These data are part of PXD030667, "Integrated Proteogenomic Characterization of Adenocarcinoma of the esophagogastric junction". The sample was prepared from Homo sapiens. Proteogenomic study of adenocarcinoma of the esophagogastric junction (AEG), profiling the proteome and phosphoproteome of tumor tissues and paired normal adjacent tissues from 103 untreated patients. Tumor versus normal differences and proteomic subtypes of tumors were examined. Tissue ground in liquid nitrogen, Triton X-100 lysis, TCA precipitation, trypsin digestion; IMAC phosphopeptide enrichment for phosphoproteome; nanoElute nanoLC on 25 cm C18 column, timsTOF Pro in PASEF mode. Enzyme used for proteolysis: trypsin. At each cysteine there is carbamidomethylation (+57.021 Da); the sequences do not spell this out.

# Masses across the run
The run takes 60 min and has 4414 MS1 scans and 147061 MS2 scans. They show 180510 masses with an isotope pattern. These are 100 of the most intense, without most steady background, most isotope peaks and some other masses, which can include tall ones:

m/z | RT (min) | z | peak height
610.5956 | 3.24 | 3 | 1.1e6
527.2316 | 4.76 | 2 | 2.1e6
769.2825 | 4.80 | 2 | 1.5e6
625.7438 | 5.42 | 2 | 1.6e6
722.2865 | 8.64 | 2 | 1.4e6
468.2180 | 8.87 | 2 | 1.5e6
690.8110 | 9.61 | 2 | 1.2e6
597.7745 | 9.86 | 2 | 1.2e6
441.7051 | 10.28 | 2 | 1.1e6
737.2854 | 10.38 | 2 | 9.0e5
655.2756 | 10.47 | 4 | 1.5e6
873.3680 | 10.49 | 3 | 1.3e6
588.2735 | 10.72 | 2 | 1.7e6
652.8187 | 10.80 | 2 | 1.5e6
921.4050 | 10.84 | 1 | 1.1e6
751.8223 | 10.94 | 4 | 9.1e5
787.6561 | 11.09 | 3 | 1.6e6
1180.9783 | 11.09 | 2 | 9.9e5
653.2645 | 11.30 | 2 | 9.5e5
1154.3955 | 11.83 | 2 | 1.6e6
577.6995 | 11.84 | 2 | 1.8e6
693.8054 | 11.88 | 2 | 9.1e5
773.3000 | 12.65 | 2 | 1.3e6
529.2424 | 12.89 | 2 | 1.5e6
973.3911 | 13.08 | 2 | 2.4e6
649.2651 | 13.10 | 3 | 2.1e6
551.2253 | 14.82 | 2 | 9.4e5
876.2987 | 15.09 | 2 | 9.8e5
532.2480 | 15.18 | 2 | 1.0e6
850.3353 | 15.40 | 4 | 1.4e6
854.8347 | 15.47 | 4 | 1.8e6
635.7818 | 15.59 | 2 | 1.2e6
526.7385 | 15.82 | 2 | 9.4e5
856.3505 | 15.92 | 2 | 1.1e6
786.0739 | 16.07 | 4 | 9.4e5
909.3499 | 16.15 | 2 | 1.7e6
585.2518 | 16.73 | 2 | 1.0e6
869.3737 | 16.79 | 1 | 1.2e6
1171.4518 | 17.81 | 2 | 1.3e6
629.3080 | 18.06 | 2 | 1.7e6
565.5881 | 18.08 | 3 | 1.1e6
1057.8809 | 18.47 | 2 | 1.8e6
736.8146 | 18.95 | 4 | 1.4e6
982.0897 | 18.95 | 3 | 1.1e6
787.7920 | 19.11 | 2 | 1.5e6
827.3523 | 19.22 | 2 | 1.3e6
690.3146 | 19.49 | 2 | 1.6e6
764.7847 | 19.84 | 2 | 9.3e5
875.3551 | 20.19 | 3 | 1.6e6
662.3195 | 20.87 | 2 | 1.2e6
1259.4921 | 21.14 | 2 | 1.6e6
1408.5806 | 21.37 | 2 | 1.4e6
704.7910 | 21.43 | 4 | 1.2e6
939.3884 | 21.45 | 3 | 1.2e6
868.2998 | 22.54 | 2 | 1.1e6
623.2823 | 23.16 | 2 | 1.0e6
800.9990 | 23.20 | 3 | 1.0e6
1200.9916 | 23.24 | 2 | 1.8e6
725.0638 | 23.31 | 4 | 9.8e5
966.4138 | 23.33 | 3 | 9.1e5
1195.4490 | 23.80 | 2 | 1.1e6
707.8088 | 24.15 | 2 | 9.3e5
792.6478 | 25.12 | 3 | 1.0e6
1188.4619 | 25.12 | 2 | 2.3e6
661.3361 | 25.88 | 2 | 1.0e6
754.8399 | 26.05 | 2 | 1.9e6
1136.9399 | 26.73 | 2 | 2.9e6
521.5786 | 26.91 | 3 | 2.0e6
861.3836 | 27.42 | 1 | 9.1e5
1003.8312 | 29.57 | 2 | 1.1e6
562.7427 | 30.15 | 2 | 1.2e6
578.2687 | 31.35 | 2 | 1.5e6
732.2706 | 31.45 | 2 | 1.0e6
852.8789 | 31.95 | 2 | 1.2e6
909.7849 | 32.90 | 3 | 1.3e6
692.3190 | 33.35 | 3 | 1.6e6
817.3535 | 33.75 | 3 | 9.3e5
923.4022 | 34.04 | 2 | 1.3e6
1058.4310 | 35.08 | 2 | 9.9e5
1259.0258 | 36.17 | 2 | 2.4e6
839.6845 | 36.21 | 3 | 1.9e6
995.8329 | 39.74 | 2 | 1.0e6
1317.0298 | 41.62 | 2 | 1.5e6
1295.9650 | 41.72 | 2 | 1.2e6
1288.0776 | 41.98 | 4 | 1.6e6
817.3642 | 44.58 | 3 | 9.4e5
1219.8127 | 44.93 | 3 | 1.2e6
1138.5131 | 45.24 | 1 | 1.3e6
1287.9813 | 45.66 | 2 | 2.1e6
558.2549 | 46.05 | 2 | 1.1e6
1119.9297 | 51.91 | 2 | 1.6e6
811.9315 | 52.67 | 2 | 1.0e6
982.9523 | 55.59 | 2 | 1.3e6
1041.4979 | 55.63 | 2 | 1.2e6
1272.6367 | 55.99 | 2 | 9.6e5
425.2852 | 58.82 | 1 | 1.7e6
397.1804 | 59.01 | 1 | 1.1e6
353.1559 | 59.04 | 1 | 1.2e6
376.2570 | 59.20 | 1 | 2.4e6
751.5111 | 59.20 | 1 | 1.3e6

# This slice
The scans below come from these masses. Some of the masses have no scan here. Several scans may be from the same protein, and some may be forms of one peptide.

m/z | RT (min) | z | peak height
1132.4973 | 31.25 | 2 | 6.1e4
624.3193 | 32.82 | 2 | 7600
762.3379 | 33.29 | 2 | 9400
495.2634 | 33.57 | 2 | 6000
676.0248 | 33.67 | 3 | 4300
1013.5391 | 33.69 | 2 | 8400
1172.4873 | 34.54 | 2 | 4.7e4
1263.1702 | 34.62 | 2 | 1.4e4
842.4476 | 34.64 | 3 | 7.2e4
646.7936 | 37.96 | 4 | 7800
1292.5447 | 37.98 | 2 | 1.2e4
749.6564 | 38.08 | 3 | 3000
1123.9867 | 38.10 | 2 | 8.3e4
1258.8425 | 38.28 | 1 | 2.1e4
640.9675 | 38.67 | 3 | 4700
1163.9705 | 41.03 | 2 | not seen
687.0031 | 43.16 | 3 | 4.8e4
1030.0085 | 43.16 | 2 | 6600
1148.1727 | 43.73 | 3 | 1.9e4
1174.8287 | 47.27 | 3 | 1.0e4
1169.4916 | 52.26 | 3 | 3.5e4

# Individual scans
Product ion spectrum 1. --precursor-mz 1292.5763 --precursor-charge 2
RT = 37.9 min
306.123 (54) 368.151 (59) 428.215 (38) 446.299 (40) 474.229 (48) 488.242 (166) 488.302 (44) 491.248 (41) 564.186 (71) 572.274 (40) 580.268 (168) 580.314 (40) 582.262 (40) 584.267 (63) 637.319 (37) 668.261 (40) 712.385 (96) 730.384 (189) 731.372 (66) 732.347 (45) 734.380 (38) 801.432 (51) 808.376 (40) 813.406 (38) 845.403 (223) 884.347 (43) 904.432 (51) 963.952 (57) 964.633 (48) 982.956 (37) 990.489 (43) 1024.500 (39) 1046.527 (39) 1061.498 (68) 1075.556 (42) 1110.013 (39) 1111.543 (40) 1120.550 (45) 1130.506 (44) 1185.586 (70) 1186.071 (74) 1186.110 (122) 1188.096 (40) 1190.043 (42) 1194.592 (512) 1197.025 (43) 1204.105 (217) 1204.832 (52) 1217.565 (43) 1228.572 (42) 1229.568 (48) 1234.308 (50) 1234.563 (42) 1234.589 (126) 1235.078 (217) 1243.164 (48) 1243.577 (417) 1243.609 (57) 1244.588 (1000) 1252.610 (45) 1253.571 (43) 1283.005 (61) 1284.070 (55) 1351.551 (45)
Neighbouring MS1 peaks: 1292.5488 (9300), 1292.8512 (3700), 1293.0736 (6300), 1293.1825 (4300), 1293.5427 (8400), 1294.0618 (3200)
Assigned peaks: y4 at 488.242, y6 +KN at 730.384, y7 +D at 845.403, b5 at 580.268, b7 +LD at 808.376, precursor-H3PO4²⁺ at 1243.577
Peptide: HLDVDLDRQS[+79.9663]LSS[+79.9663]IDKNPSER, probability 0.30; else HLDVDLDRQS[+79.9663]LS[+79.9663]SIDKNPSER, probability 0.30; else HLDVDLDRQSLS[+79.9663]S[+79.9663]IDKNPSER, probability 0.25
Protein: Brefeldin A-inhibited guanine nucleotide-exchange protein 2 (ARFGEF2, Q9Y6D5)

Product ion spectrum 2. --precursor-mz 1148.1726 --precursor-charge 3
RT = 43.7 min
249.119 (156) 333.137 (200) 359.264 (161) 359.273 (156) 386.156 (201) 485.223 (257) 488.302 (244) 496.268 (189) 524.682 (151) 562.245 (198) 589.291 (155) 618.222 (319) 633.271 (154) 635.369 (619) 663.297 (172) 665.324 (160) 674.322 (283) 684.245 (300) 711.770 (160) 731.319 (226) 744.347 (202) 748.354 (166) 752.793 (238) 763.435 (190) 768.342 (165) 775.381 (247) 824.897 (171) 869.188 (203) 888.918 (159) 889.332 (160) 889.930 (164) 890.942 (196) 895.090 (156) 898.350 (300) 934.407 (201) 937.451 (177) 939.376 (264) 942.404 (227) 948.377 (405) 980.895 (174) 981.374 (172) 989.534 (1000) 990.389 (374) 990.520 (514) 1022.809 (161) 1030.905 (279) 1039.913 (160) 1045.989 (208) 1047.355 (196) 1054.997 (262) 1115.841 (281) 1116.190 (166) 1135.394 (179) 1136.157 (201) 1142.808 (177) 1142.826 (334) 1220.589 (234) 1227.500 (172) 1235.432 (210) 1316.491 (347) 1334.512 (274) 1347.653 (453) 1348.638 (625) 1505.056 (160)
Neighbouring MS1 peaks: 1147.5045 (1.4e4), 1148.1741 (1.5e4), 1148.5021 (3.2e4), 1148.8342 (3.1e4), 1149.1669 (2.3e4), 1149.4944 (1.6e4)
Assigned peaks: y3 +VIK at 359.264, y4 +E at 488.302, y5 +F at 635.369, y6 +Q at 763.435, y8 +PE at 989.534, y11 +QDD at 1347.653, y11²⁺ at 674.322, y14²⁺ +TTV at 824.897, y19²⁺ at 1054.997, b5 at 684.245, b8 +SM[+15.9949]E at 1047.355, b10 +ST at 1235.432, b10²⁺ at 618.222, b11 +V at 1334.512, b17²⁺ at 948.377, b22²⁺ at 1227.500, y11-H2O²⁺ at 665.324, y19-H2O²⁺ at 1045.989, b3-H3PO4 at 386.156, b4-H3PO4 at 485.223, b11-H2O at 1316.491, b16-NH3²⁺ at 889.332, b17-H2O²⁺ at 939.376, b18-NH3²⁺ at 990.389, b19-NH3²⁺ at 1039.913, internal-SSGT at 333.137
Peptide: RCS[+79.9663]VTSM[+15.9949]ESTVSSGTQTTVQDDPEQFEVIK, probability 0.75; else RCSVTS[+79.9663]M[+15.9949]ESTVSSGTQTTVQDDPEQFEVIK, probability 0.10; else something else, probability 0.15
Protein: Brefeldin A-inhibited guanine nucleotide-exchange protein 2 (ARFGEF2, Q9Y6D5)

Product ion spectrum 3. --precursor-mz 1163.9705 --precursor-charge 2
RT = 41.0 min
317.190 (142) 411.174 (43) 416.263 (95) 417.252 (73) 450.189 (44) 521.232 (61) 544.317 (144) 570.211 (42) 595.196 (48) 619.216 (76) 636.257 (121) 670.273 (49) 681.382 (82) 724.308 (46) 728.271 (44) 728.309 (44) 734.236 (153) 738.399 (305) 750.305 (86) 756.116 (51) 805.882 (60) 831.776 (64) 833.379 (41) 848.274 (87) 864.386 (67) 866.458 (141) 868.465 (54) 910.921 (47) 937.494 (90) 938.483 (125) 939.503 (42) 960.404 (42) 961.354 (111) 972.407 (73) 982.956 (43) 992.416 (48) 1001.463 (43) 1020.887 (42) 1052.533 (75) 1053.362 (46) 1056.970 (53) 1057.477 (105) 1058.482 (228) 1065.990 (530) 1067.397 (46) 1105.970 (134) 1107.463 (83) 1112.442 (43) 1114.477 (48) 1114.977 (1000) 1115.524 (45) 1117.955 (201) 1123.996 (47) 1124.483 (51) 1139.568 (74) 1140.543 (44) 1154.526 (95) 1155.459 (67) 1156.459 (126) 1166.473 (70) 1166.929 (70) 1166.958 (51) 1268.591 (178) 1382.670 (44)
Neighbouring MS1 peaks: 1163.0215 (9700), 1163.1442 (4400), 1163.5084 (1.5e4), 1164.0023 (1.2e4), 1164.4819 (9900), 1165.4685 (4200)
Assigned peaks: y3 +AAR at 317.190, y4 +V at 416.263, y5 +Q at 544.317, y6 +H at 681.382, y7 +G at 738.399, y8 +Q at 866.458, y9 +A at 937.494, y10 +D at 1052.533, y11 +S at 1139.568, y12 +E at 1268.591, y15²⁺ +DNL at 805.882, b6-H3PO4 at 619.216, b7-H3PO4 at 734.236, b8-H3PO4 at 848.274, b9-H3PO4 at 961.354, b19-H3PO4²⁺ at 992.416, precursor-H3PO4²⁺ at 1114.977, precursor-NH3²⁺ at 1155.459
Peptide: [-17.0265]-QSLS[+79.9663]S[+79.9663]ADNLESDAQGHQVAAR, probability 0.35; else [-17.0265]-QS[+79.9663]LS[+79.9663]SADNLESDAQGHQVAAR, probability 0.35; else [-17.0265]-QS[+79.9663]LSS[+79.9663]ADNLESDAQGHQVAAR, probability 0.25
Protein: Brefeldin A-inhibited guanine nucleotide-exchange protein 2 (ARFGEF2, Q9Y6D5)

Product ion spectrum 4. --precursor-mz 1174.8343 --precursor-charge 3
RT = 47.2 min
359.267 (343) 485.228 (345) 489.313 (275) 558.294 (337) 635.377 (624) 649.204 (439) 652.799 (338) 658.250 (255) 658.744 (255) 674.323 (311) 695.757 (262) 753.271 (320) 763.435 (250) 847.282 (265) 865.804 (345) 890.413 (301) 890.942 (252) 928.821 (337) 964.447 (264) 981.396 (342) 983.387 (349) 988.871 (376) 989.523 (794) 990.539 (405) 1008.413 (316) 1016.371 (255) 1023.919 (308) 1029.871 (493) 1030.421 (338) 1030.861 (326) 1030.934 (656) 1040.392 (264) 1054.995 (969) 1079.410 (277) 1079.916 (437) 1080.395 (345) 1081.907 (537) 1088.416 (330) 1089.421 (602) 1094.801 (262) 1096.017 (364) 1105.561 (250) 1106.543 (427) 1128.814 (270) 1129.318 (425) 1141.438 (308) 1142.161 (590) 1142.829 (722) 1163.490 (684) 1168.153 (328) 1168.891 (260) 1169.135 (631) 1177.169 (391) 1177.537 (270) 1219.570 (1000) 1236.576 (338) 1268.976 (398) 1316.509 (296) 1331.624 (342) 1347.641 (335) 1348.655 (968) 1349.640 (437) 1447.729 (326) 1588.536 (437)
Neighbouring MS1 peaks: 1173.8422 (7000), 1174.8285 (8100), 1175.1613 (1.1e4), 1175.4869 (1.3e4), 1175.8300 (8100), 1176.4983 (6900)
Assigned peaks: y3 +VIK at 359.267, y5 +FE at 635.377, y6 +Q at 763.435, y8 +PE at 989.523, y10 +DD at 1219.570, y11 +Q at 1347.641, y11²⁺ at 674.323, y19²⁺ at 1054.995, b13 at 1588.536, b19²⁺ at 1088.416, y20-NH3²⁺ at 1096.017, b4-H3PO4 at 485.228, b6-H3PO4 at 753.271, b10-H2O²⁺ at 649.204, b11-H3PO4 at 1316.509, b11-H3PO4²⁺ at 658.744, b16-H2O²⁺ at 928.821, b18-H2O²⁺ at 1029.871, b19-H2O²⁺ at 1079.410, b19-NH3²⁺ at 1079.916, precursor-H3PO4³⁺ at 1142.161, precursor-NH3³⁺ at 1169.135
Peptide: RCS[+79.9663]VTS[+79.9663]M[+15.9949]ESTVSSGTQTTVQDDPEQFEVIK, probability 0.30; else RCS[+79.9663]VTSM[+15.9949]ES[+79.9663]TVSSGTQTTVQDDPEQFEVIK, probability 0.20; else RCS[+79.9663]VT[+79.9663]SM[+15.9949]ESTVSSGTQTTVQDDPEQFEVIK, probability 0.15; else RCS[+79.9663]VTSM[+15.9949]EST[+79.9663]VSSGTQTTVQDDPEQFEVIK, probability 0.05; else something else, probability 0.30
Protein: Brefeldin A-inhibited guanine nucleotide-exchange protein 2 (ARFGEF2, Q9Y6D5), if the peptide is right

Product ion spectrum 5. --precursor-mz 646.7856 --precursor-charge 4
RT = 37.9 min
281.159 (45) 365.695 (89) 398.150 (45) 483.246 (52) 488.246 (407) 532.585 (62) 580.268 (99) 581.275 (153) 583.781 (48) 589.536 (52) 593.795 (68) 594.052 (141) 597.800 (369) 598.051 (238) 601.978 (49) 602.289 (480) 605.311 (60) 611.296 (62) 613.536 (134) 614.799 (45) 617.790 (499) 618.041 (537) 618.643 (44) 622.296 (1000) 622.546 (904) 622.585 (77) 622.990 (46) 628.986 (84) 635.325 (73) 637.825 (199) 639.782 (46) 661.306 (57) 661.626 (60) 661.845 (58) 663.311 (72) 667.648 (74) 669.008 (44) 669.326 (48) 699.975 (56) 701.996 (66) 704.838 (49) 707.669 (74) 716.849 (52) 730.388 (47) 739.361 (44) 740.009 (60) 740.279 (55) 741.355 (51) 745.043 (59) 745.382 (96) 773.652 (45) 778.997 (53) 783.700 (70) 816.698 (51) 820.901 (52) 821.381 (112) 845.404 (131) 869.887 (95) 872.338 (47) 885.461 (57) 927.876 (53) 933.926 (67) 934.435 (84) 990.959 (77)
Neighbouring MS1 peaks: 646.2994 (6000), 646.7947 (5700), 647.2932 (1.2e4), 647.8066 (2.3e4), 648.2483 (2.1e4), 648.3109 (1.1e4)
Assigned peaks: y4 at 488.246, y5 +N at 602.289, y6 +K at 730.388, y6²⁺ at 365.695, y7 +D at 845.404, y11²⁺ at 663.311, b5 at 580.268, b15²⁺ at 927.876, b16³⁺ +K at 661.626, b10-H3PO4²⁺ at 581.275, b11-H3PO4²⁺ at 637.825, b14-H3PO4²⁺ at 821.381, precursor-H3PO4⁴⁺ at 622.296, precursor-H3PO4⁴⁺ isotope at 622.546
Peptide: HLDVDLDRQS[+79.9663]LS[+79.9663]SIDKNPSER, probability 0.45; else HLDVDLDRQS[+79.9663]LSS[+79.9663]IDKNPSER, probability 0.45
Protein: Brefeldin A-inhibited guanine nucleotide-exchange protein 2 (ARFGEF2, Q9Y6D5)

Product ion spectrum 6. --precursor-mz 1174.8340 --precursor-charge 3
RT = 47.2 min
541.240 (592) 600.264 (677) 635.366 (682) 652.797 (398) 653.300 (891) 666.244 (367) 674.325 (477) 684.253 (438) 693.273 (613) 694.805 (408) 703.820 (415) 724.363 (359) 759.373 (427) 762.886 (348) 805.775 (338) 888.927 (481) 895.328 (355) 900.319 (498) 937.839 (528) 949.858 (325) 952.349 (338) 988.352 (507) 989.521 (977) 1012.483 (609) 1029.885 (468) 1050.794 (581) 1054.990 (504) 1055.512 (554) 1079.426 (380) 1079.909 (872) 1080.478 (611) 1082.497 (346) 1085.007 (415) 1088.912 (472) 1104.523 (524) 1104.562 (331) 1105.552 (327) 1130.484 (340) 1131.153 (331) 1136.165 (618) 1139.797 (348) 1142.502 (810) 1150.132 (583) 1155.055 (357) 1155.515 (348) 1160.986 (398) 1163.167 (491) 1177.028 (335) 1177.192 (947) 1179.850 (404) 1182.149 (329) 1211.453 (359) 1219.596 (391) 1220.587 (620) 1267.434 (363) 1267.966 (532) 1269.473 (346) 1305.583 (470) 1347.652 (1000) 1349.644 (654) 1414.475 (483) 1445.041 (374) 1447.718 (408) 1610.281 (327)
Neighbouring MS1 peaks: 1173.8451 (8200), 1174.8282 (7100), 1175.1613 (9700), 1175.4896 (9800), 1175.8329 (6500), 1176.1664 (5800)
Assigned peaks: y5 at 635.366, y8 +PEQ at 989.521, y9 +D at 1104.562, y10 +D at 1219.596, y11 +Q at 1347.652, y11²⁺ at 674.325, y15²⁺ at 888.927, y19²⁺ at 1054.990, y20²⁺ +V at 1104.523, y21²⁺ +T at 1155.055, b5 at 684.253, b11 at 1414.475, b16²⁺ at 937.839, b17²⁺ +T at 988.352, b5-H2O at 666.244, b7-H3PO4 at 900.319, b18-H2O²⁺ at 1029.885, b19-H2O²⁺ at 1079.426, b19-NH3²⁺ at 1079.909, b21-H3PO4²⁺ at 1160.986
Peptide: RCS[+79.9663]VTS[+79.9663]M[+15.9949]ESTVSSGTQTTVQDDPEQFEVIK, probability 0.15; else RCS[+79.9663]VTSM[+15.9949]ES[+79.9663]TVSSGTQTTVQDDPEQFEVIK, probability 0.10; else RCS[+79.9663]VT[+79.9663]SM[+15.9949]ESTVSSGTQTTVQDDPEQFEVIK, probability 0.10; else RCSVTS[+79.9663]M[+15.9949]ES[+79.9663]TVSSGTQTTVQDDPEQFEVIK, probability 0.10; else something else, probability 0.55
Protein: Brefeldin A-inhibited guanine nucleotide-exchange protein 2 (ARFGEF2, Q9Y6D5), if the peptide is right

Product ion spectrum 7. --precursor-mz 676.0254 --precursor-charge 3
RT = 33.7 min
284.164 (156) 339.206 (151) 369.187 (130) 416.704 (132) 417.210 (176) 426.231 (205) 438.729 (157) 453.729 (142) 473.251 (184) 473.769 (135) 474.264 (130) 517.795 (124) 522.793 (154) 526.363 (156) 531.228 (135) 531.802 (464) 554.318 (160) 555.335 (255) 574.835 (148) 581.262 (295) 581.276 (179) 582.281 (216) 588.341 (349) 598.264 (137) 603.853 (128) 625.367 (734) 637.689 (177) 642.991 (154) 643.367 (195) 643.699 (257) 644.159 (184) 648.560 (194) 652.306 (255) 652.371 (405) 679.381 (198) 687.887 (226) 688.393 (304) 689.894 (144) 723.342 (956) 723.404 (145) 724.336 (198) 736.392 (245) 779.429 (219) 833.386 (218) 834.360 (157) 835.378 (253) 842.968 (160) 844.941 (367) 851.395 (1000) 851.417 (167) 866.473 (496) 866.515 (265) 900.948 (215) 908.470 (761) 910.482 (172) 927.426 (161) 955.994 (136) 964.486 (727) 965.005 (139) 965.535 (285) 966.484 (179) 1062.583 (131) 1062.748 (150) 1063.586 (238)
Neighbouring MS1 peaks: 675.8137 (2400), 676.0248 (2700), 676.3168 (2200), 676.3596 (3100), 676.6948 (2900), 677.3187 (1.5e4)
Assigned peaks: y5 at 581.276, y6 +A at 652.306, y7 +A at 723.342, y8 +Q at 851.395, y9 +I at 964.486, y17²⁺ at 908.470, y18²⁺ +I at 965.005, b3 +PIQ at 339.206, b4 +S at 426.231, b7 +KPQ at 779.429, b8 +S at 866.473, b10 +PV at 1062.583, b10²⁺ at 531.802, b11²⁺ +I at 588.341, b12²⁺ +Q at 652.371, b13²⁺ +A at 687.887, b14²⁺ +A at 723.404, y7-H3PO4 at 625.367, y8-H2O at 833.386, y8-NH3 at 834.360, y9-H3PO4 at 866.515, y18-H2O²⁺ at 955.994, b10-H2O²⁺ at 522.793, b13-NH3²⁺ at 679.381, b17-H3PO4²⁺ at 842.968, precursor-H3PO4³⁺ at 643.367, precursor-H3PO4³⁺ isotope at 643.699, b13²⁺ isotope at 688.393
Peptide: PIQSKPQSPVIQAAAVS[+79.9663]PK, probability 0.99
Protein: Brefeldin A-inhibited guanine nucleotide-exchange protein 2 (ARFGEF2, Q9Y6D5)

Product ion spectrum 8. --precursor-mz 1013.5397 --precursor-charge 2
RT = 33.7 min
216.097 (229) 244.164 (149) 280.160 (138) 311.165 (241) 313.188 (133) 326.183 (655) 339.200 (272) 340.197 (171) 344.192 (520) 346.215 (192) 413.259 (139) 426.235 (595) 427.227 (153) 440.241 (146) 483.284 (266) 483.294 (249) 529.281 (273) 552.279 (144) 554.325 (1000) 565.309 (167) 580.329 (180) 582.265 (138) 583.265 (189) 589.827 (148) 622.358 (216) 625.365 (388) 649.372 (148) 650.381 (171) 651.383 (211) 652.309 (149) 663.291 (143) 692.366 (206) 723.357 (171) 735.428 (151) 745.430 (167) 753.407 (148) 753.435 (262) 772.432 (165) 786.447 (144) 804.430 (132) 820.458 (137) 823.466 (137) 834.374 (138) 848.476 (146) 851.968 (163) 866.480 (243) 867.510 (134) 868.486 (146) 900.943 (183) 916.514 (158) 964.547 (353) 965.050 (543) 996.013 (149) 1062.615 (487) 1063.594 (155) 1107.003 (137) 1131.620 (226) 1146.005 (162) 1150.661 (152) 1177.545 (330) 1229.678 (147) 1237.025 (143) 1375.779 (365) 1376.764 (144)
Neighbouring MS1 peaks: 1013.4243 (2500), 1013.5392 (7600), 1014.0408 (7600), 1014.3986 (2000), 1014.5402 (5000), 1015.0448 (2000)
Same neutral mass as scan 7, at another charge and at about the same time. Recurring here: scan 7's b3, b4, b8, y6 and y7.
Assigned peaks: y2 +PK at 244.164, y6 at 652.309, y7 +A at 723.357, b3 +PIQ at 339.200, b4 +S at 426.235, b5 +K at 554.325, b6 +P at 651.383, b8 +QS at 866.480, b10 +PV at 1062.615, y3-H3PO4 at 313.188, y5-H3PO4 at 483.294, y7-H3PO4 at 625.365, y8-H3PO4 at 753.435, y8-NH3 at 834.374, b8-H2O at 848.476, precursor-H3PO4²⁺ at 964.547, internal-QSK-H2O at 326.183, internal-QSK at 344.192, internal-PQSPVI at 622.358, precursor-H3PO4²⁺ isotope at 965.050
Peptide: PIQSKPQSPVIQAAAVS[+79.9663]PK, probability 0.99
Protein: Brefeldin A-inhibited guanine nucleotide-exchange protein 2 (ARFGEF2, Q9Y6D5)

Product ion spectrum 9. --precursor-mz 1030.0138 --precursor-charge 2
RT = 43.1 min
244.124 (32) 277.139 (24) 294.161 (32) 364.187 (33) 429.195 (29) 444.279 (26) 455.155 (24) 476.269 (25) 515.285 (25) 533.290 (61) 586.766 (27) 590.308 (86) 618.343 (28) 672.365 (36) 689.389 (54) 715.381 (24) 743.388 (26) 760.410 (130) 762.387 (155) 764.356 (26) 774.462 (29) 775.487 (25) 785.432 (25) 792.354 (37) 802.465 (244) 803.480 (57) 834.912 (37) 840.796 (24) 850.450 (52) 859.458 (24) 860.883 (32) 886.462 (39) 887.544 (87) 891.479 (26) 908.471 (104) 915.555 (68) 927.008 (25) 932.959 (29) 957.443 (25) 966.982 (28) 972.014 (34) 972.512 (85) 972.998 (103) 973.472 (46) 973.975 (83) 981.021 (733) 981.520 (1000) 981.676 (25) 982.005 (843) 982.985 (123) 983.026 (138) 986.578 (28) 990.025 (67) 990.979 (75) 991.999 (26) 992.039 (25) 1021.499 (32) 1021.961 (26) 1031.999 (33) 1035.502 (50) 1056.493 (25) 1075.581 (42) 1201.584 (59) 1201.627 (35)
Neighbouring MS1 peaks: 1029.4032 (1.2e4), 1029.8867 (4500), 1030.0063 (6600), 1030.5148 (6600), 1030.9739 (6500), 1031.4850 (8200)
Assigned peaks: y4 at 476.269, y5 +G at 533.290, y6 +G at 590.308, y8 +GL at 760.410, y16²⁺ at 834.912, b5 at 618.343, b6 +A at 689.389, b7 +I at 802.465, b8 +I at 915.555, b9 +C at 1075.581, y5-H2O at 515.285, y8-NH3 at 743.388, y10-H3PO4 at 886.462, b2-NH3 at 277.139, b6-NH3 at 672.365, b7-NH3 at 785.432, b11-H3PO4 at 1201.627, b17-H3PO4²⁺ at 850.450, precursor-H3PO4²⁺ at 981.021, precursor-NH3²⁺ at 1021.499, precursor-H3PO4²⁺ isotope at 981.520
Peptide: HRPQVAIICGS[+79.9663]GLGGLTDK, probability 0.99
Protein: Purine nucleoside phosphorylase (PNP, P00491)

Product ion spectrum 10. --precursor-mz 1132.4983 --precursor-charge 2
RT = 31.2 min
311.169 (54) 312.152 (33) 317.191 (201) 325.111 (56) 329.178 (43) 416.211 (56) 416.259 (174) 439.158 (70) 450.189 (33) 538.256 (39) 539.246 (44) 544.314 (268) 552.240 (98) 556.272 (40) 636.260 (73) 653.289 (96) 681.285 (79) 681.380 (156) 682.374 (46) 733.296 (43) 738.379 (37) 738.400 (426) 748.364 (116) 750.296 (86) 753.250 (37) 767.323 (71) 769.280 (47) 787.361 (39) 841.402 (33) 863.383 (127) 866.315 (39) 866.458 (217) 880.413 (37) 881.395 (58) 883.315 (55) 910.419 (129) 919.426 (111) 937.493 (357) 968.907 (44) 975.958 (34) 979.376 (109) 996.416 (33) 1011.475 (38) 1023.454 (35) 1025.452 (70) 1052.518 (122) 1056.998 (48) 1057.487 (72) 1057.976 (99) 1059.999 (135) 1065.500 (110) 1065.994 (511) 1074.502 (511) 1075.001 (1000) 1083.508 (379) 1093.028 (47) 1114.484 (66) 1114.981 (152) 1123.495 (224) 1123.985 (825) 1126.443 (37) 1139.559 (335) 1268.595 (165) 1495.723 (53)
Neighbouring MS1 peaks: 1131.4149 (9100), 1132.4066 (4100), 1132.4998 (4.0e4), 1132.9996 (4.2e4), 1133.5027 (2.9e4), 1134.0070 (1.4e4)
Assigned peaks: y3 +AAR at 317.191, y4 +V at 416.259, y5 +Q at 544.314, y6 +H at 681.380, y7 +G at 738.400, y8 +Q at 866.458, y9 +A at 937.493, y10 +D at 1052.518, y11 +S at 1139.559, y12 +E at 1268.595, y14 +NL at 1495.723, y14²⁺ at 748.364, y16²⁺ +AD at 841.402, b3 +QSL at 329.178, b4 +S at 416.211, b7 +S[+79.9663]AD at 769.280, b8 +N at 883.315, b9 +L at 996.416, y18-H3PO4²⁺ at 919.426, y19-H3PO4²⁺ at 975.958, b3-H2O at 311.169, b3-NH3 at 312.152, b6-H3PO4 at 556.272, b9-NH3 at 979.376, b11-H3PO4 at 1114.484, precursor-H3PO4²⁺ at 1083.508, precursor-H2O²⁺ at 1123.495, precursor-NH3²⁺ at 1123.985, internal-LSS[+79.9663]A at 439.158
Peptide: QSLSS[+79.9663]ADNLESDAQGHQVAAR, probability 0.80; else QSLS[+79.9663]SADNLESDAQGHQVAAR, probability 0.15
Protein: Brefeldin A-inhibited guanine nucleotide-exchange protein 2 (ARFGEF2, Q9Y6D5)

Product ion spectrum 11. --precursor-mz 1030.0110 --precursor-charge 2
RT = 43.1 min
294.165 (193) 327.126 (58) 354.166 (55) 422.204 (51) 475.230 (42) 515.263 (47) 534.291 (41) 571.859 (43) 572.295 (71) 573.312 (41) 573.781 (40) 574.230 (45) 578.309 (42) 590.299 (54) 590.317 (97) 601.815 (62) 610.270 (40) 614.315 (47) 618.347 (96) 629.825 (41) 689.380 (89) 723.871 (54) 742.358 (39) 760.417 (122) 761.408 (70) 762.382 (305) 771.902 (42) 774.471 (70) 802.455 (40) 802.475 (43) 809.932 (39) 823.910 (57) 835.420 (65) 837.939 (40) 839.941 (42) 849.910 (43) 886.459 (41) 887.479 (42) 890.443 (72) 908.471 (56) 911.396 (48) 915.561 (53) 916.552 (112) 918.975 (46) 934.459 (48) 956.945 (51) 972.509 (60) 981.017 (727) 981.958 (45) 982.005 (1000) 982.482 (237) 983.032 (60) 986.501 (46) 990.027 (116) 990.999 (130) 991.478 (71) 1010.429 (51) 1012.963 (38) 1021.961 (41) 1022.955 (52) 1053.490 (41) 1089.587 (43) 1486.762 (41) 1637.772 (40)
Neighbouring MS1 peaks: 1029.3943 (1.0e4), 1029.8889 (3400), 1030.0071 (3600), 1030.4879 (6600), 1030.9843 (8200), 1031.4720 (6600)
Same precursor as scan 9 and at about the same time. Shared peaks include scan 9's b5, b6, b7, b8, y6 and y8.
Assigned peaks: y6 at 590.317, y8 +GL at 760.417, b2 +HR at 294.165, b5 +PQV at 618.347, b6 +A at 689.380, b7 +I at 802.475, b8 +I at 915.561, b18²⁺ at 956.945, y6-H2O at 572.295, y10-H3PO4 at 886.459, b12-H3PO4²⁺ at 629.825, b17-H2O²⁺ at 890.443, a7 at 774.471, precursor-H3PO4²⁺ at 981.017
Peptide: HRPQVAIICGS[+79.9663]GLGGLTDK, probability 0.99
Protein: Purine nucleoside phosphorylase (PNP, P00491)

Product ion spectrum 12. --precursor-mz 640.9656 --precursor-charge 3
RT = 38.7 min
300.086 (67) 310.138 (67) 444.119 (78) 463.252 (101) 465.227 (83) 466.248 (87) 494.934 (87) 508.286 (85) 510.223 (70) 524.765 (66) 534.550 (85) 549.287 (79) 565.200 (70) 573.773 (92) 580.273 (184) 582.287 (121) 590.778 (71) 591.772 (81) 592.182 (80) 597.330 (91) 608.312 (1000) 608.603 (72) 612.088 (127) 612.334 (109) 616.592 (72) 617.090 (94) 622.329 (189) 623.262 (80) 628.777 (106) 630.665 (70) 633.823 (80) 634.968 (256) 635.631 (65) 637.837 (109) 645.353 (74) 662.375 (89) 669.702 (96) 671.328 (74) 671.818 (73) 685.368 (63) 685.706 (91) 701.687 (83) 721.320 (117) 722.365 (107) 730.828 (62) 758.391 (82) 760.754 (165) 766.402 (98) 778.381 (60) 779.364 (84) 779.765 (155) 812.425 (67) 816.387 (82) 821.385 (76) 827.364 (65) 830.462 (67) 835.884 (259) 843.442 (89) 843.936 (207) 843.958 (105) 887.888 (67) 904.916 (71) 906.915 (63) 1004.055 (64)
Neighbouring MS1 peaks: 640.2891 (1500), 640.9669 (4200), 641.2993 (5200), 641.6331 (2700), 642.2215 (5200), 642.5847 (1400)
Assigned peaks: y5 at 549.287, y6 +L at 662.375, y11²⁺ at 671.328, y13²⁺ +VD at 778.381, y14²⁺ +D at 835.884, b5 at 580.273, y6-NH3 at 645.353, y9-H3PO4²⁺ at 508.286, y11-H3PO4²⁺ at 622.329, y14-NH3²⁺ at 827.364, y15-H3PO4²⁺ at 843.442, b11-H3PO4²⁺ at 637.837, b12-H2O²⁺ at 721.320, b14-H2O²⁺ at 821.385, precursor-H3PO4³⁺ at 608.312, precursor-H2O³⁺ at 634.968
Peptide: HLDVDLDRQS[+79.9663]LSSIDK, probability 0.98
Protein: Brefeldin A-inhibited guanine nucleotide-exchange protein 2 (ARFGEF2, Q9Y6D5)

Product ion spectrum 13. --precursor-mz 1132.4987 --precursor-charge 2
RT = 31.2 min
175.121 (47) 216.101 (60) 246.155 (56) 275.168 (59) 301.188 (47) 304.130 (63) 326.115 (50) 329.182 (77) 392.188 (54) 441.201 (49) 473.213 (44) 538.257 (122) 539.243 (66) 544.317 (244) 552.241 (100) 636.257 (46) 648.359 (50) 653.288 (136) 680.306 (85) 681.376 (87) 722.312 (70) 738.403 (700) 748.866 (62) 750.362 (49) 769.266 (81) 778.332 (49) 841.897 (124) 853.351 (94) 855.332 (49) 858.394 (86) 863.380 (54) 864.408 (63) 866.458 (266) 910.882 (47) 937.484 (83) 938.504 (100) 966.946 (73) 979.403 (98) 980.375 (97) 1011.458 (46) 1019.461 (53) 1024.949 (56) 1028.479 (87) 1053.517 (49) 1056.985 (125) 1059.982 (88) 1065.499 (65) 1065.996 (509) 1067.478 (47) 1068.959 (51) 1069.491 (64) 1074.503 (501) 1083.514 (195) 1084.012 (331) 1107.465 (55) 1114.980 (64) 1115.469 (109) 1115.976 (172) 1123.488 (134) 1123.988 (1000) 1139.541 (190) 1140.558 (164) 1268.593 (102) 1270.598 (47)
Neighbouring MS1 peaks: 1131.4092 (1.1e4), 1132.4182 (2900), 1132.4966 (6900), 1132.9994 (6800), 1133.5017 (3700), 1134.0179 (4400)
Assigned peaks: y1 +R at 175.121, y2 +A at 246.155, y5 +QVA at 544.317, y6 +H at 681.376, y7 +G at 738.403, y8 +Q at 866.458, y9 +A at 937.484, y11 +SD at 1139.541, y12 +E at 1268.593, y19²⁺ at 1024.949, b2 +QS at 216.101, b3 +L at 329.182, b7 at 769.266, a3 at 301.188, precursor-H3PO4²⁺ at 1083.514, precursor-H2O²⁺ at 1123.488, precursor-NH3²⁺ at 1123.988, precursor-H3PO4²⁺ isotope at 1084.012
Peptide: QSLS[+79.9663]SADNLESDAQGHQVAAR, probability 0.50; else QSLSS[+79.9663]ADNLESDAQGHQVAAR, probability 0.45
Protein: Brefeldin A-inhibited guanine nucleotide-exchange protein 2 (ARFGEF2, Q9Y6D5)

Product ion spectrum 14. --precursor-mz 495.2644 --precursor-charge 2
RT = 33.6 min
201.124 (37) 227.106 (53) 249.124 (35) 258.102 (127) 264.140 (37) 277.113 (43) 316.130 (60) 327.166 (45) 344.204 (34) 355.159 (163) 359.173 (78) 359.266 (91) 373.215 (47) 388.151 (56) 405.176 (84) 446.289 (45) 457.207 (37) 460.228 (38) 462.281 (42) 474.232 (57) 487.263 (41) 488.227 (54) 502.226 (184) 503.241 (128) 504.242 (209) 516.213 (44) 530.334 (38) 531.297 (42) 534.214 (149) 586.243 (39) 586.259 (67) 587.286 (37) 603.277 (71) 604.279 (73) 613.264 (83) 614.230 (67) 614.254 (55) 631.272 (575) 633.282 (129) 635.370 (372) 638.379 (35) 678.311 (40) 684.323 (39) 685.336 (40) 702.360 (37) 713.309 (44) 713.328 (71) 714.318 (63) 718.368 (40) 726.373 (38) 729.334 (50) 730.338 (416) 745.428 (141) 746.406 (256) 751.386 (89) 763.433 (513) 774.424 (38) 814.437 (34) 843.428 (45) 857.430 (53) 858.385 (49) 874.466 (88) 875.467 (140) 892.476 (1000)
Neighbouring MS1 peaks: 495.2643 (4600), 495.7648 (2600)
Assigned peaks: y3 +VIK at 359.266, y5 +FE at 635.370, y6 +Q at 763.433, y7 +E at 892.476, b2 +PE at 227.106, b3 +Q at 355.159, b4 +F at 502.226, b5 +E at 631.272, b6 +V at 730.338, b7 +I at 843.428, y6-H2O at 745.428, y6-NH3 at 746.406, y6-H2O²⁺ at 373.215, y7-H2O at 874.466, y7-NH3 at 875.467, b5-H2O at 613.264, b5-NH3 at 614.254, b6-NH3 at 713.309, a3 at 327.166, a4 at 474.232, a5 at 603.277, internal-EQF at 405.176, internal-QFEV at 504.242
Peptide: PEQFEVIK, probability 0.50; else PEQFEVLK, probability 0.50
Protein: Brefeldin A-inhibited guanine nucleotide-exchange protein 2 (ARFGEF2, Q9Y6D5) (or a close relative)

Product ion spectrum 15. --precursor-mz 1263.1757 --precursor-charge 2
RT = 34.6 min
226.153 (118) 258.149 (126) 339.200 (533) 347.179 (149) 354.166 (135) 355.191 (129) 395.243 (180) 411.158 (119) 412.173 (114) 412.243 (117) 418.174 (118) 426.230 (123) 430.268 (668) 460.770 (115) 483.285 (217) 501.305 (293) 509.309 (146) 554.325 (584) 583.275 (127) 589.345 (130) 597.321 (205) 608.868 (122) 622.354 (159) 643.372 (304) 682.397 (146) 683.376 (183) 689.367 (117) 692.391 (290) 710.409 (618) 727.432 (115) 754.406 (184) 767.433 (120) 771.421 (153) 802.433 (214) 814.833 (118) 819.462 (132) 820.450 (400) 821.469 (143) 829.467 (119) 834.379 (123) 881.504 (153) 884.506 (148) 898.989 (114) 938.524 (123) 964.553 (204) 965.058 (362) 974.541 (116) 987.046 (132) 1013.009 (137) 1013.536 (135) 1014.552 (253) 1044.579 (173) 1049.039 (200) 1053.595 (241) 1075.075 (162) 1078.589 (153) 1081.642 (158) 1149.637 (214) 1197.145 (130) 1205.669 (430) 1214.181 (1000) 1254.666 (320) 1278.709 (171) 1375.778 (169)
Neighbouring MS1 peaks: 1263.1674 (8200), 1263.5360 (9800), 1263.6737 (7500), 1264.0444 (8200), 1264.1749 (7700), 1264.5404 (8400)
Assigned peaks: y4 at 430.268, y5 +A at 501.305, y7 +AA at 643.372, y8 +Q at 771.421, y9 +I at 884.506, y19²⁺ at 1013.536, b5 at 597.321, b6 +I at 710.409, b9 +QSK at 1053.595, b11 +PQ at 1278.709, b18²⁺ at 1013.009, y2-H2O at 226.153, y5-H2O at 483.285, y6-H2O at 554.325, y8-NH3 at 754.406, y19-H3PO4²⁺ at 964.553, b3-H2O at 354.166, b6-H2O at 692.391, b7-H2O at 820.450, precursor-H3PO4²⁺ at 1214.181, precursor-NH3²⁺ at 1254.666, internal-PIQ at 339.200, internal-PIQS at 426.230, internal-PVIQA at 509.309, y19-H3PO4²⁺ isotope at 965.058
Peptide: ELEKPIQSKPQS[+79.9663]PVIQAAAVSPK, probability 0.85; else something else, probability 0.15
Protein: Brefeldin A-inhibited guanine nucleotide-exchange protein 2 (ARFGEF2, Q9Y6D5)

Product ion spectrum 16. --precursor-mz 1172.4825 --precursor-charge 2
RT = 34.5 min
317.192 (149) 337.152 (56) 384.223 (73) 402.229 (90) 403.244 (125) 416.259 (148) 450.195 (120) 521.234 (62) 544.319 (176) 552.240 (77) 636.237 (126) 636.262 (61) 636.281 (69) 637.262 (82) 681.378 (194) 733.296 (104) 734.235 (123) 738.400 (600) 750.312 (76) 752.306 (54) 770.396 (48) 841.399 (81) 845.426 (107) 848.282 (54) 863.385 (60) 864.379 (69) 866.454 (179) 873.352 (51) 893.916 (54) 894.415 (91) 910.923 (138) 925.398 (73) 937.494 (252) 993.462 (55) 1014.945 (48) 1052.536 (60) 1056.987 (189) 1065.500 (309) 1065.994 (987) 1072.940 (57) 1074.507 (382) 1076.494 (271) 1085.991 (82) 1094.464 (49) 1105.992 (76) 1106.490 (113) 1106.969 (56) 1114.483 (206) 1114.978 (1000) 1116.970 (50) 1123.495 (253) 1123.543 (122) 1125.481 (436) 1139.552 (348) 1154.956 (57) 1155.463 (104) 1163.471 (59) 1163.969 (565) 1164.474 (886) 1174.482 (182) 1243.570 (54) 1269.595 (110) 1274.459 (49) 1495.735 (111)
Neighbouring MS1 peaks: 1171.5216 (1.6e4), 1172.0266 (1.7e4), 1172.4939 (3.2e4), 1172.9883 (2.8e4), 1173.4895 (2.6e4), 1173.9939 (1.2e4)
Assigned peaks: y3 +AAR at 317.192, y4 +V at 416.259, y5 +Q at 544.319, y6 +H at 681.378, y7 +G at 738.400, y8 +Q at 866.454, y9 +A at 937.494, y10 +D at 1052.536, y11 +S at 1139.552, y14 +NLE at 1495.735, y16²⁺ +AD at 841.399, b6-H3PO4 at 636.237, precursor-H3PO4²⁺ at 1123.495, precursor-H2O²⁺ at 1163.471, precursor-NH3²⁺ at 1163.969, precursor-NH3²⁺ isotope at 1164.474
Peptide: QSLS[+79.9663]S[+79.9663]ADNLESDAQGHQVAAR, probability 0.35; else QS[+79.9663]LS[+79.9663]SADNLESDAQGHQVAAR, probability 0.35; else QS[+79.9663]LSS[+79.9663]ADNLESDAQGHQVAAR, probability 0.30
Protein: Brefeldin A-inhibited guanine nucleotide-exchange protein 2 (ARFGEF2, Q9Y6D5)

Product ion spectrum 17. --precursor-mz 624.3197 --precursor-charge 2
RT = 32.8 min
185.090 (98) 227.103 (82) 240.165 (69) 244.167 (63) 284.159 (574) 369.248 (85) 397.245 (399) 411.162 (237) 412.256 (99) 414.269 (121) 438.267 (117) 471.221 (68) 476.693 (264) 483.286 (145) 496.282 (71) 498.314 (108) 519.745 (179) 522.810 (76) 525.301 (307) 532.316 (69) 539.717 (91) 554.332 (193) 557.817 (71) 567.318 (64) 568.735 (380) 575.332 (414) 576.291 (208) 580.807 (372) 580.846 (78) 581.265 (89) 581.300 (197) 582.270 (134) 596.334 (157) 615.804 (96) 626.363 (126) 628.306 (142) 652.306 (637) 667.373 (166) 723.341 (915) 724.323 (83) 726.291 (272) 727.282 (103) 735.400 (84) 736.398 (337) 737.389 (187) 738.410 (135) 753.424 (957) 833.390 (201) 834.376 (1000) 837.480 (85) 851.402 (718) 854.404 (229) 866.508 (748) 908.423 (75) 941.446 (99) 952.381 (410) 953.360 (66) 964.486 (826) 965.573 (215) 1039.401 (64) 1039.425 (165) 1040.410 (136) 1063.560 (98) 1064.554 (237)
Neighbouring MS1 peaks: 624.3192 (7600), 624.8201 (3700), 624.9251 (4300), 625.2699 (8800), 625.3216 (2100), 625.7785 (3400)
Relative to scan 7, the neutral mass is about 778.43 Da lighter. The peaks in common include scan 7's y5, y6, y7, y8 and y9. Moved by the same mass: that scan's b10 to 284.159 (b3 here).
Assigned peaks: y2 +PK at 244.167, y3 +S[+79.9663] at 411.162, y5 +AV at 581.265, y6 +A at 652.306, y7 +A at 723.341, y8 +Q at 851.402, y9 +I at 964.486, y10 +V at 1063.560, y11²⁺ +P at 580.807, b2 +SP at 185.090, b3 +V at 284.159, b4 +I at 397.245, b5 +Q at 525.301, b6 +A at 596.334, b7 +A at 667.373, b8 +A at 738.410, b9 +V at 837.480, y4-H3PO4 at 412.256, y5-H3PO4 at 483.286, y6-H3PO4 at 554.332, y8-H3PO4 at 753.424, y8-H2O at 833.390, y8-NH3 at 834.376, y9-H3PO4 at 866.508, y10-H3PO4 at 965.573, a4 at 369.248, precursor-H3PO4²⁺ at 575.332, precursor-NH3²⁺ at 615.804, internal-PVIQ at 438.267
Peptide: SPVIQAAAVS[+79.9663]PK, probability 0.99
Protein: Brefeldin A-inhibited guanine nucleotide-exchange protein 2 (ARFGEF2, Q9Y6D5)

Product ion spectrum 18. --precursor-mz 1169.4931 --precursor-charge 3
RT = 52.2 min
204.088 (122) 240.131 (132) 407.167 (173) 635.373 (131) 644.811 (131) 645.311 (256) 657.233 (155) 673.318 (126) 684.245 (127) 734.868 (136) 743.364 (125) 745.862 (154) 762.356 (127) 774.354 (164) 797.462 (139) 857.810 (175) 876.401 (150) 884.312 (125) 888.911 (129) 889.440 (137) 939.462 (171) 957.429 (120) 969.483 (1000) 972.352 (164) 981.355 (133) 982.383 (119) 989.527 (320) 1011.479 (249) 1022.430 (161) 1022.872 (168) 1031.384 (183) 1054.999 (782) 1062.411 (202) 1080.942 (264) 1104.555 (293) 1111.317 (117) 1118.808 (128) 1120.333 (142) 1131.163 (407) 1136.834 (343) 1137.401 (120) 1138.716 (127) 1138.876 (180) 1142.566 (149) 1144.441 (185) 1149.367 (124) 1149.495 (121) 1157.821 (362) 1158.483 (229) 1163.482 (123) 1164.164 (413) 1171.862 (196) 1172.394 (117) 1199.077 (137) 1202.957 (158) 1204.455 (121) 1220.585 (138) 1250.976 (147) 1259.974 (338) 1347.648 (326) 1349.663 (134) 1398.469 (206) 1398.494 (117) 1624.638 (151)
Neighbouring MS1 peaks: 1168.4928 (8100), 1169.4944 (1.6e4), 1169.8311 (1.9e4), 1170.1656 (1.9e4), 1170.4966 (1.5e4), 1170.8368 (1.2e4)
Assigned peaks: y5 at 635.373, y8 +PEQ at 989.527, y9 +D at 1104.555, y11 +QD at 1347.648, y16²⁺ at 939.462, y18²⁺ +SG at 1011.479, y19²⁺ +S at 1054.999, b5 at 684.245, b8 +S[+79.9663]ME at 1111.317, b11 +STV at 1398.494, b20²⁺ at 1144.441, b7-H3PO4 at 884.312, b22-NH3²⁺ at 1250.976, precursor-H3PO4³⁺ at 1136.834, precursor-H2O³⁺ at 1163.482
Peptide: RCS[+79.9663]VTS[+79.9663]MESTVSSGTQTTVQDDPEQFEVIK, probability 0.50; else RCSVT[+79.9663]S[+79.9663]MESTVSSGTQTTVQDDPEQFEVIK, probability 0.20; else RCS[+79.9663]VT[+79.9663]SMESTVSSGTQTTVQDDPEQFEVIK, probability 0.10; else something else, probability 0.20
Protein: Brefeldin A-inhibited guanine nucleotide-exchange protein 2 (ARFGEF2, Q9Y6D5), if the peptide is right

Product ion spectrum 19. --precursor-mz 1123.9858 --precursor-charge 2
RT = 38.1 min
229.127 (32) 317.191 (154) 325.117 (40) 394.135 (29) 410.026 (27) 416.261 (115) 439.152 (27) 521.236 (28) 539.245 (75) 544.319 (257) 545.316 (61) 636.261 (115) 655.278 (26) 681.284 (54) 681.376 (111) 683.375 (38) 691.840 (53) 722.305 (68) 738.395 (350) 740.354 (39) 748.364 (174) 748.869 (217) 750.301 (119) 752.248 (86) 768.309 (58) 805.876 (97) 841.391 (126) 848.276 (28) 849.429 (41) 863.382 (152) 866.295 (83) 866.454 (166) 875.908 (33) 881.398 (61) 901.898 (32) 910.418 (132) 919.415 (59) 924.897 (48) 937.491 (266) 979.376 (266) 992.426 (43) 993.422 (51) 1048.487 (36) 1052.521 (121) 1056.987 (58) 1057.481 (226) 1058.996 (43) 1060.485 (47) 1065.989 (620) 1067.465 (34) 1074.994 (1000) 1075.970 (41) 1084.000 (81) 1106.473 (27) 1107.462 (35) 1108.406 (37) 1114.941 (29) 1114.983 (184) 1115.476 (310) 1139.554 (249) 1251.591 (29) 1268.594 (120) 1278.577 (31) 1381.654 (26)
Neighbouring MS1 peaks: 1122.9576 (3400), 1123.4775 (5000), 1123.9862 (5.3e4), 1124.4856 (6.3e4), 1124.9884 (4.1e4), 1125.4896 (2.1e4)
Assigned peaks: y3 +AAR at 317.191, y4 +V at 416.261, y5 +Q at 544.319, y6 +H at 681.376, y7 +G at 738.395, y8 +Q at 866.454, y9 +A at 937.491, y10 +D at 1052.521, y11 +S at 1139.554, y12 +E at 1268.594, y14²⁺ +NL at 748.364, y15²⁺ +D at 805.876, y16²⁺ +A at 841.391, y17²⁺ +S[+79.9663] at 924.897, b7 at 752.248, b8 +N at 866.295, b9 +L at 979.376, b10 +E at 1108.406, y2-NH3 at 229.127, y8-NH3 at 849.429, y17-H3PO4²⁺ at 875.908, y18-H3PO4²⁺ at 919.415, b6-H3PO4 at 539.245, b8-H3PO4 at 768.309, b8-H2O at 848.276, b9-H3PO4 at 881.398, precursor-H3PO4²⁺ at 1074.994, precursor-H2O²⁺ at 1114.983, precursor-NH3²⁺ at 1115.476, y14²⁺ isotope at 748.869
Peptide: [-17.0265]-QSLSS[+79.9663]ADNLESDAQGHQVAAR, probability 0.98
Protein: Brefeldin A-inhibited guanine nucleotide-exchange protein 2 (ARFGEF2, Q9Y6D5)

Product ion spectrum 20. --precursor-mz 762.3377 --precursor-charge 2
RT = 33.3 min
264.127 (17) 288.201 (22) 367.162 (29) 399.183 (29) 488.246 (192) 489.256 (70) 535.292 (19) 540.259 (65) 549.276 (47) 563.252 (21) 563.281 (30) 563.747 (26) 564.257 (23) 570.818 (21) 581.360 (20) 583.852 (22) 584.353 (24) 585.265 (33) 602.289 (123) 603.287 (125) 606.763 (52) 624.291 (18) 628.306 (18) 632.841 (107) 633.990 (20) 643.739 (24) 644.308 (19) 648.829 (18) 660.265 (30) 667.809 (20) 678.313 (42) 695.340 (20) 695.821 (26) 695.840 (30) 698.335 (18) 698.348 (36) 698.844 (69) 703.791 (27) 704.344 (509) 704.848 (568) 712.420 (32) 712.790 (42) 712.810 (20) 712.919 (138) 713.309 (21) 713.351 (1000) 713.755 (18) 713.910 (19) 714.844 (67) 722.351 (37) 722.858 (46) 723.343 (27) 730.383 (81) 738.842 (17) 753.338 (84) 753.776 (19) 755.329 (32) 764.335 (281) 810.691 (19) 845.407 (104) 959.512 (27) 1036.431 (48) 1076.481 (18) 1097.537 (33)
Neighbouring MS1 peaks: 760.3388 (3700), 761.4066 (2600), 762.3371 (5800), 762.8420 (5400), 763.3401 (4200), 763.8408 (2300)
Assigned peaks: y4 at 488.246, y5 +N at 602.289, y6 +K at 730.383, y7 +D at 845.407, y9²⁺ +S[+79.9663]I at 563.252, y10²⁺ +S at 606.763, b4 at 399.183, b9 at 1036.431, y5-NH3 at 585.265, precursor-H3PO4²⁺ at 713.351, precursor-H2O²⁺ at 753.338
Peptide: [-17.0265]-QSLSS[+79.9663]IDKNPSER, probability 0.90; else [-17.0265]-QSLS[+79.9663]SIDKNPSER, probability 0.05
Protein: Brefeldin A-inhibited guanine nucleotide-exchange protein 2 (ARFGEF2, Q9Y6D5)

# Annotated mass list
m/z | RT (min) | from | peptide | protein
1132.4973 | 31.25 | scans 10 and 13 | QSLSS[+79.9663]ADNLESDAQGHQVAAR (site uncertain) | ARFGEF2
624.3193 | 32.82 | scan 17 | SPVIQAAAVS[+79.9663]PK | ARFGEF2
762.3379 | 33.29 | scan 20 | [-17.0265]-QSLSS[+79.9663]IDKNPSER (site uncertain) | ARFGEF2
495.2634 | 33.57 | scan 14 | PEQFEVIK (I or L uncertain) | ARFGEF2 (or a close relative)
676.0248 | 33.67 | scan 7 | PIQSKPQSPVIQAAAVS[+79.9663]PK | ARFGEF2
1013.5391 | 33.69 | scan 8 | PIQSKPQSPVIQAAAVS[+79.9663]PK | ARFGEF2
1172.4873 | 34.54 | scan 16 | QSLS[+79.9663]S[+79.9663]ADNLESDAQGHQVAAR (site uncertain) | ARFGEF2
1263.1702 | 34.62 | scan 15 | ELEKPIQSKPQS[+79.9663]PVIQAAAVSPK | ARFGEF2
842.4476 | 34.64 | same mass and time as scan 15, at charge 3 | ELEKPIQSKPQS[+79.9663]PVIQAAAVSPK | ARFGEF2
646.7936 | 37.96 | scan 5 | HLDVDLDRQS[+79.9663]LS[+79.9663]SIDKNPSER (site uncertain) | ARFGEF2
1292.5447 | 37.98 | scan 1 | HLDVDLDRQS[+79.9663]LSS[+79.9663]IDKNPSER (site uncertain) | ARFGEF2
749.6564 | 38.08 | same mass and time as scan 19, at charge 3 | [-17.0265]-QSLSS[+79.9663]ADNLESDAQGHQVAAR | ARFGEF2
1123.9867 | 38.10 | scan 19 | [-17.0265]-QSLSS[+79.9663]ADNLESDAQGHQVAAR | ARFGEF2
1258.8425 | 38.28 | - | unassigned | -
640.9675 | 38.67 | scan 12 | HLDVDLDRQS[+79.9663]LSSIDK | ARFGEF2
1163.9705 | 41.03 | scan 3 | [-17.0265]-QSLS[+79.9663]S[+79.9663]ADNLESDAQGHQVAAR (site uncertain) | ARFGEF2
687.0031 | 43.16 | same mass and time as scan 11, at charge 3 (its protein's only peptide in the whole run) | HRPQVAIICGS[+79.9663]GLGGLTDK | PNP (rests on one peptide)
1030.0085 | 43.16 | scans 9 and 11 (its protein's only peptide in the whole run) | HRPQVAIICGS[+79.9663]GLGGLTDK | PNP (rests on one peptide)
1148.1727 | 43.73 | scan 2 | RCS[+79.9663]VTSM[+15.9949]ESTVSSGTQTTVQDDPEQFEVIK (site uncertain) | ARFGEF2
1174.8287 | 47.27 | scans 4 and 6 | RCS[+79.9663]VTS[+79.9663]M[+15.9949]ESTVSSGTQTTVQDDPEQFEVIK (only a guess) | ARFGEF2, if the peptide is right
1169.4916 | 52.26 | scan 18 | RCS[+79.9663]VTS[+79.9663]MESTVSSGTQTTVQDDPEQFEVIK (uncertain) | ARFGEF2, if the peptide is right

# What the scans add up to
- Scans 1, 2, 3, 5, 7, 8, 10, 12, 13, 14, 15, 16, 17, 19 and 20: 9 peptides of Brefeldin A-inhibited guanine nucleotide-exchange protein 2 (ARFGEF2, Q9Y6D5). These scans cover residues 207-229, 345-365, 612-641 and 1502-1522 of its 1785 residues. 1 of the peptides could also come from a close relative. Scans 4, 6 and 18 may belong here too.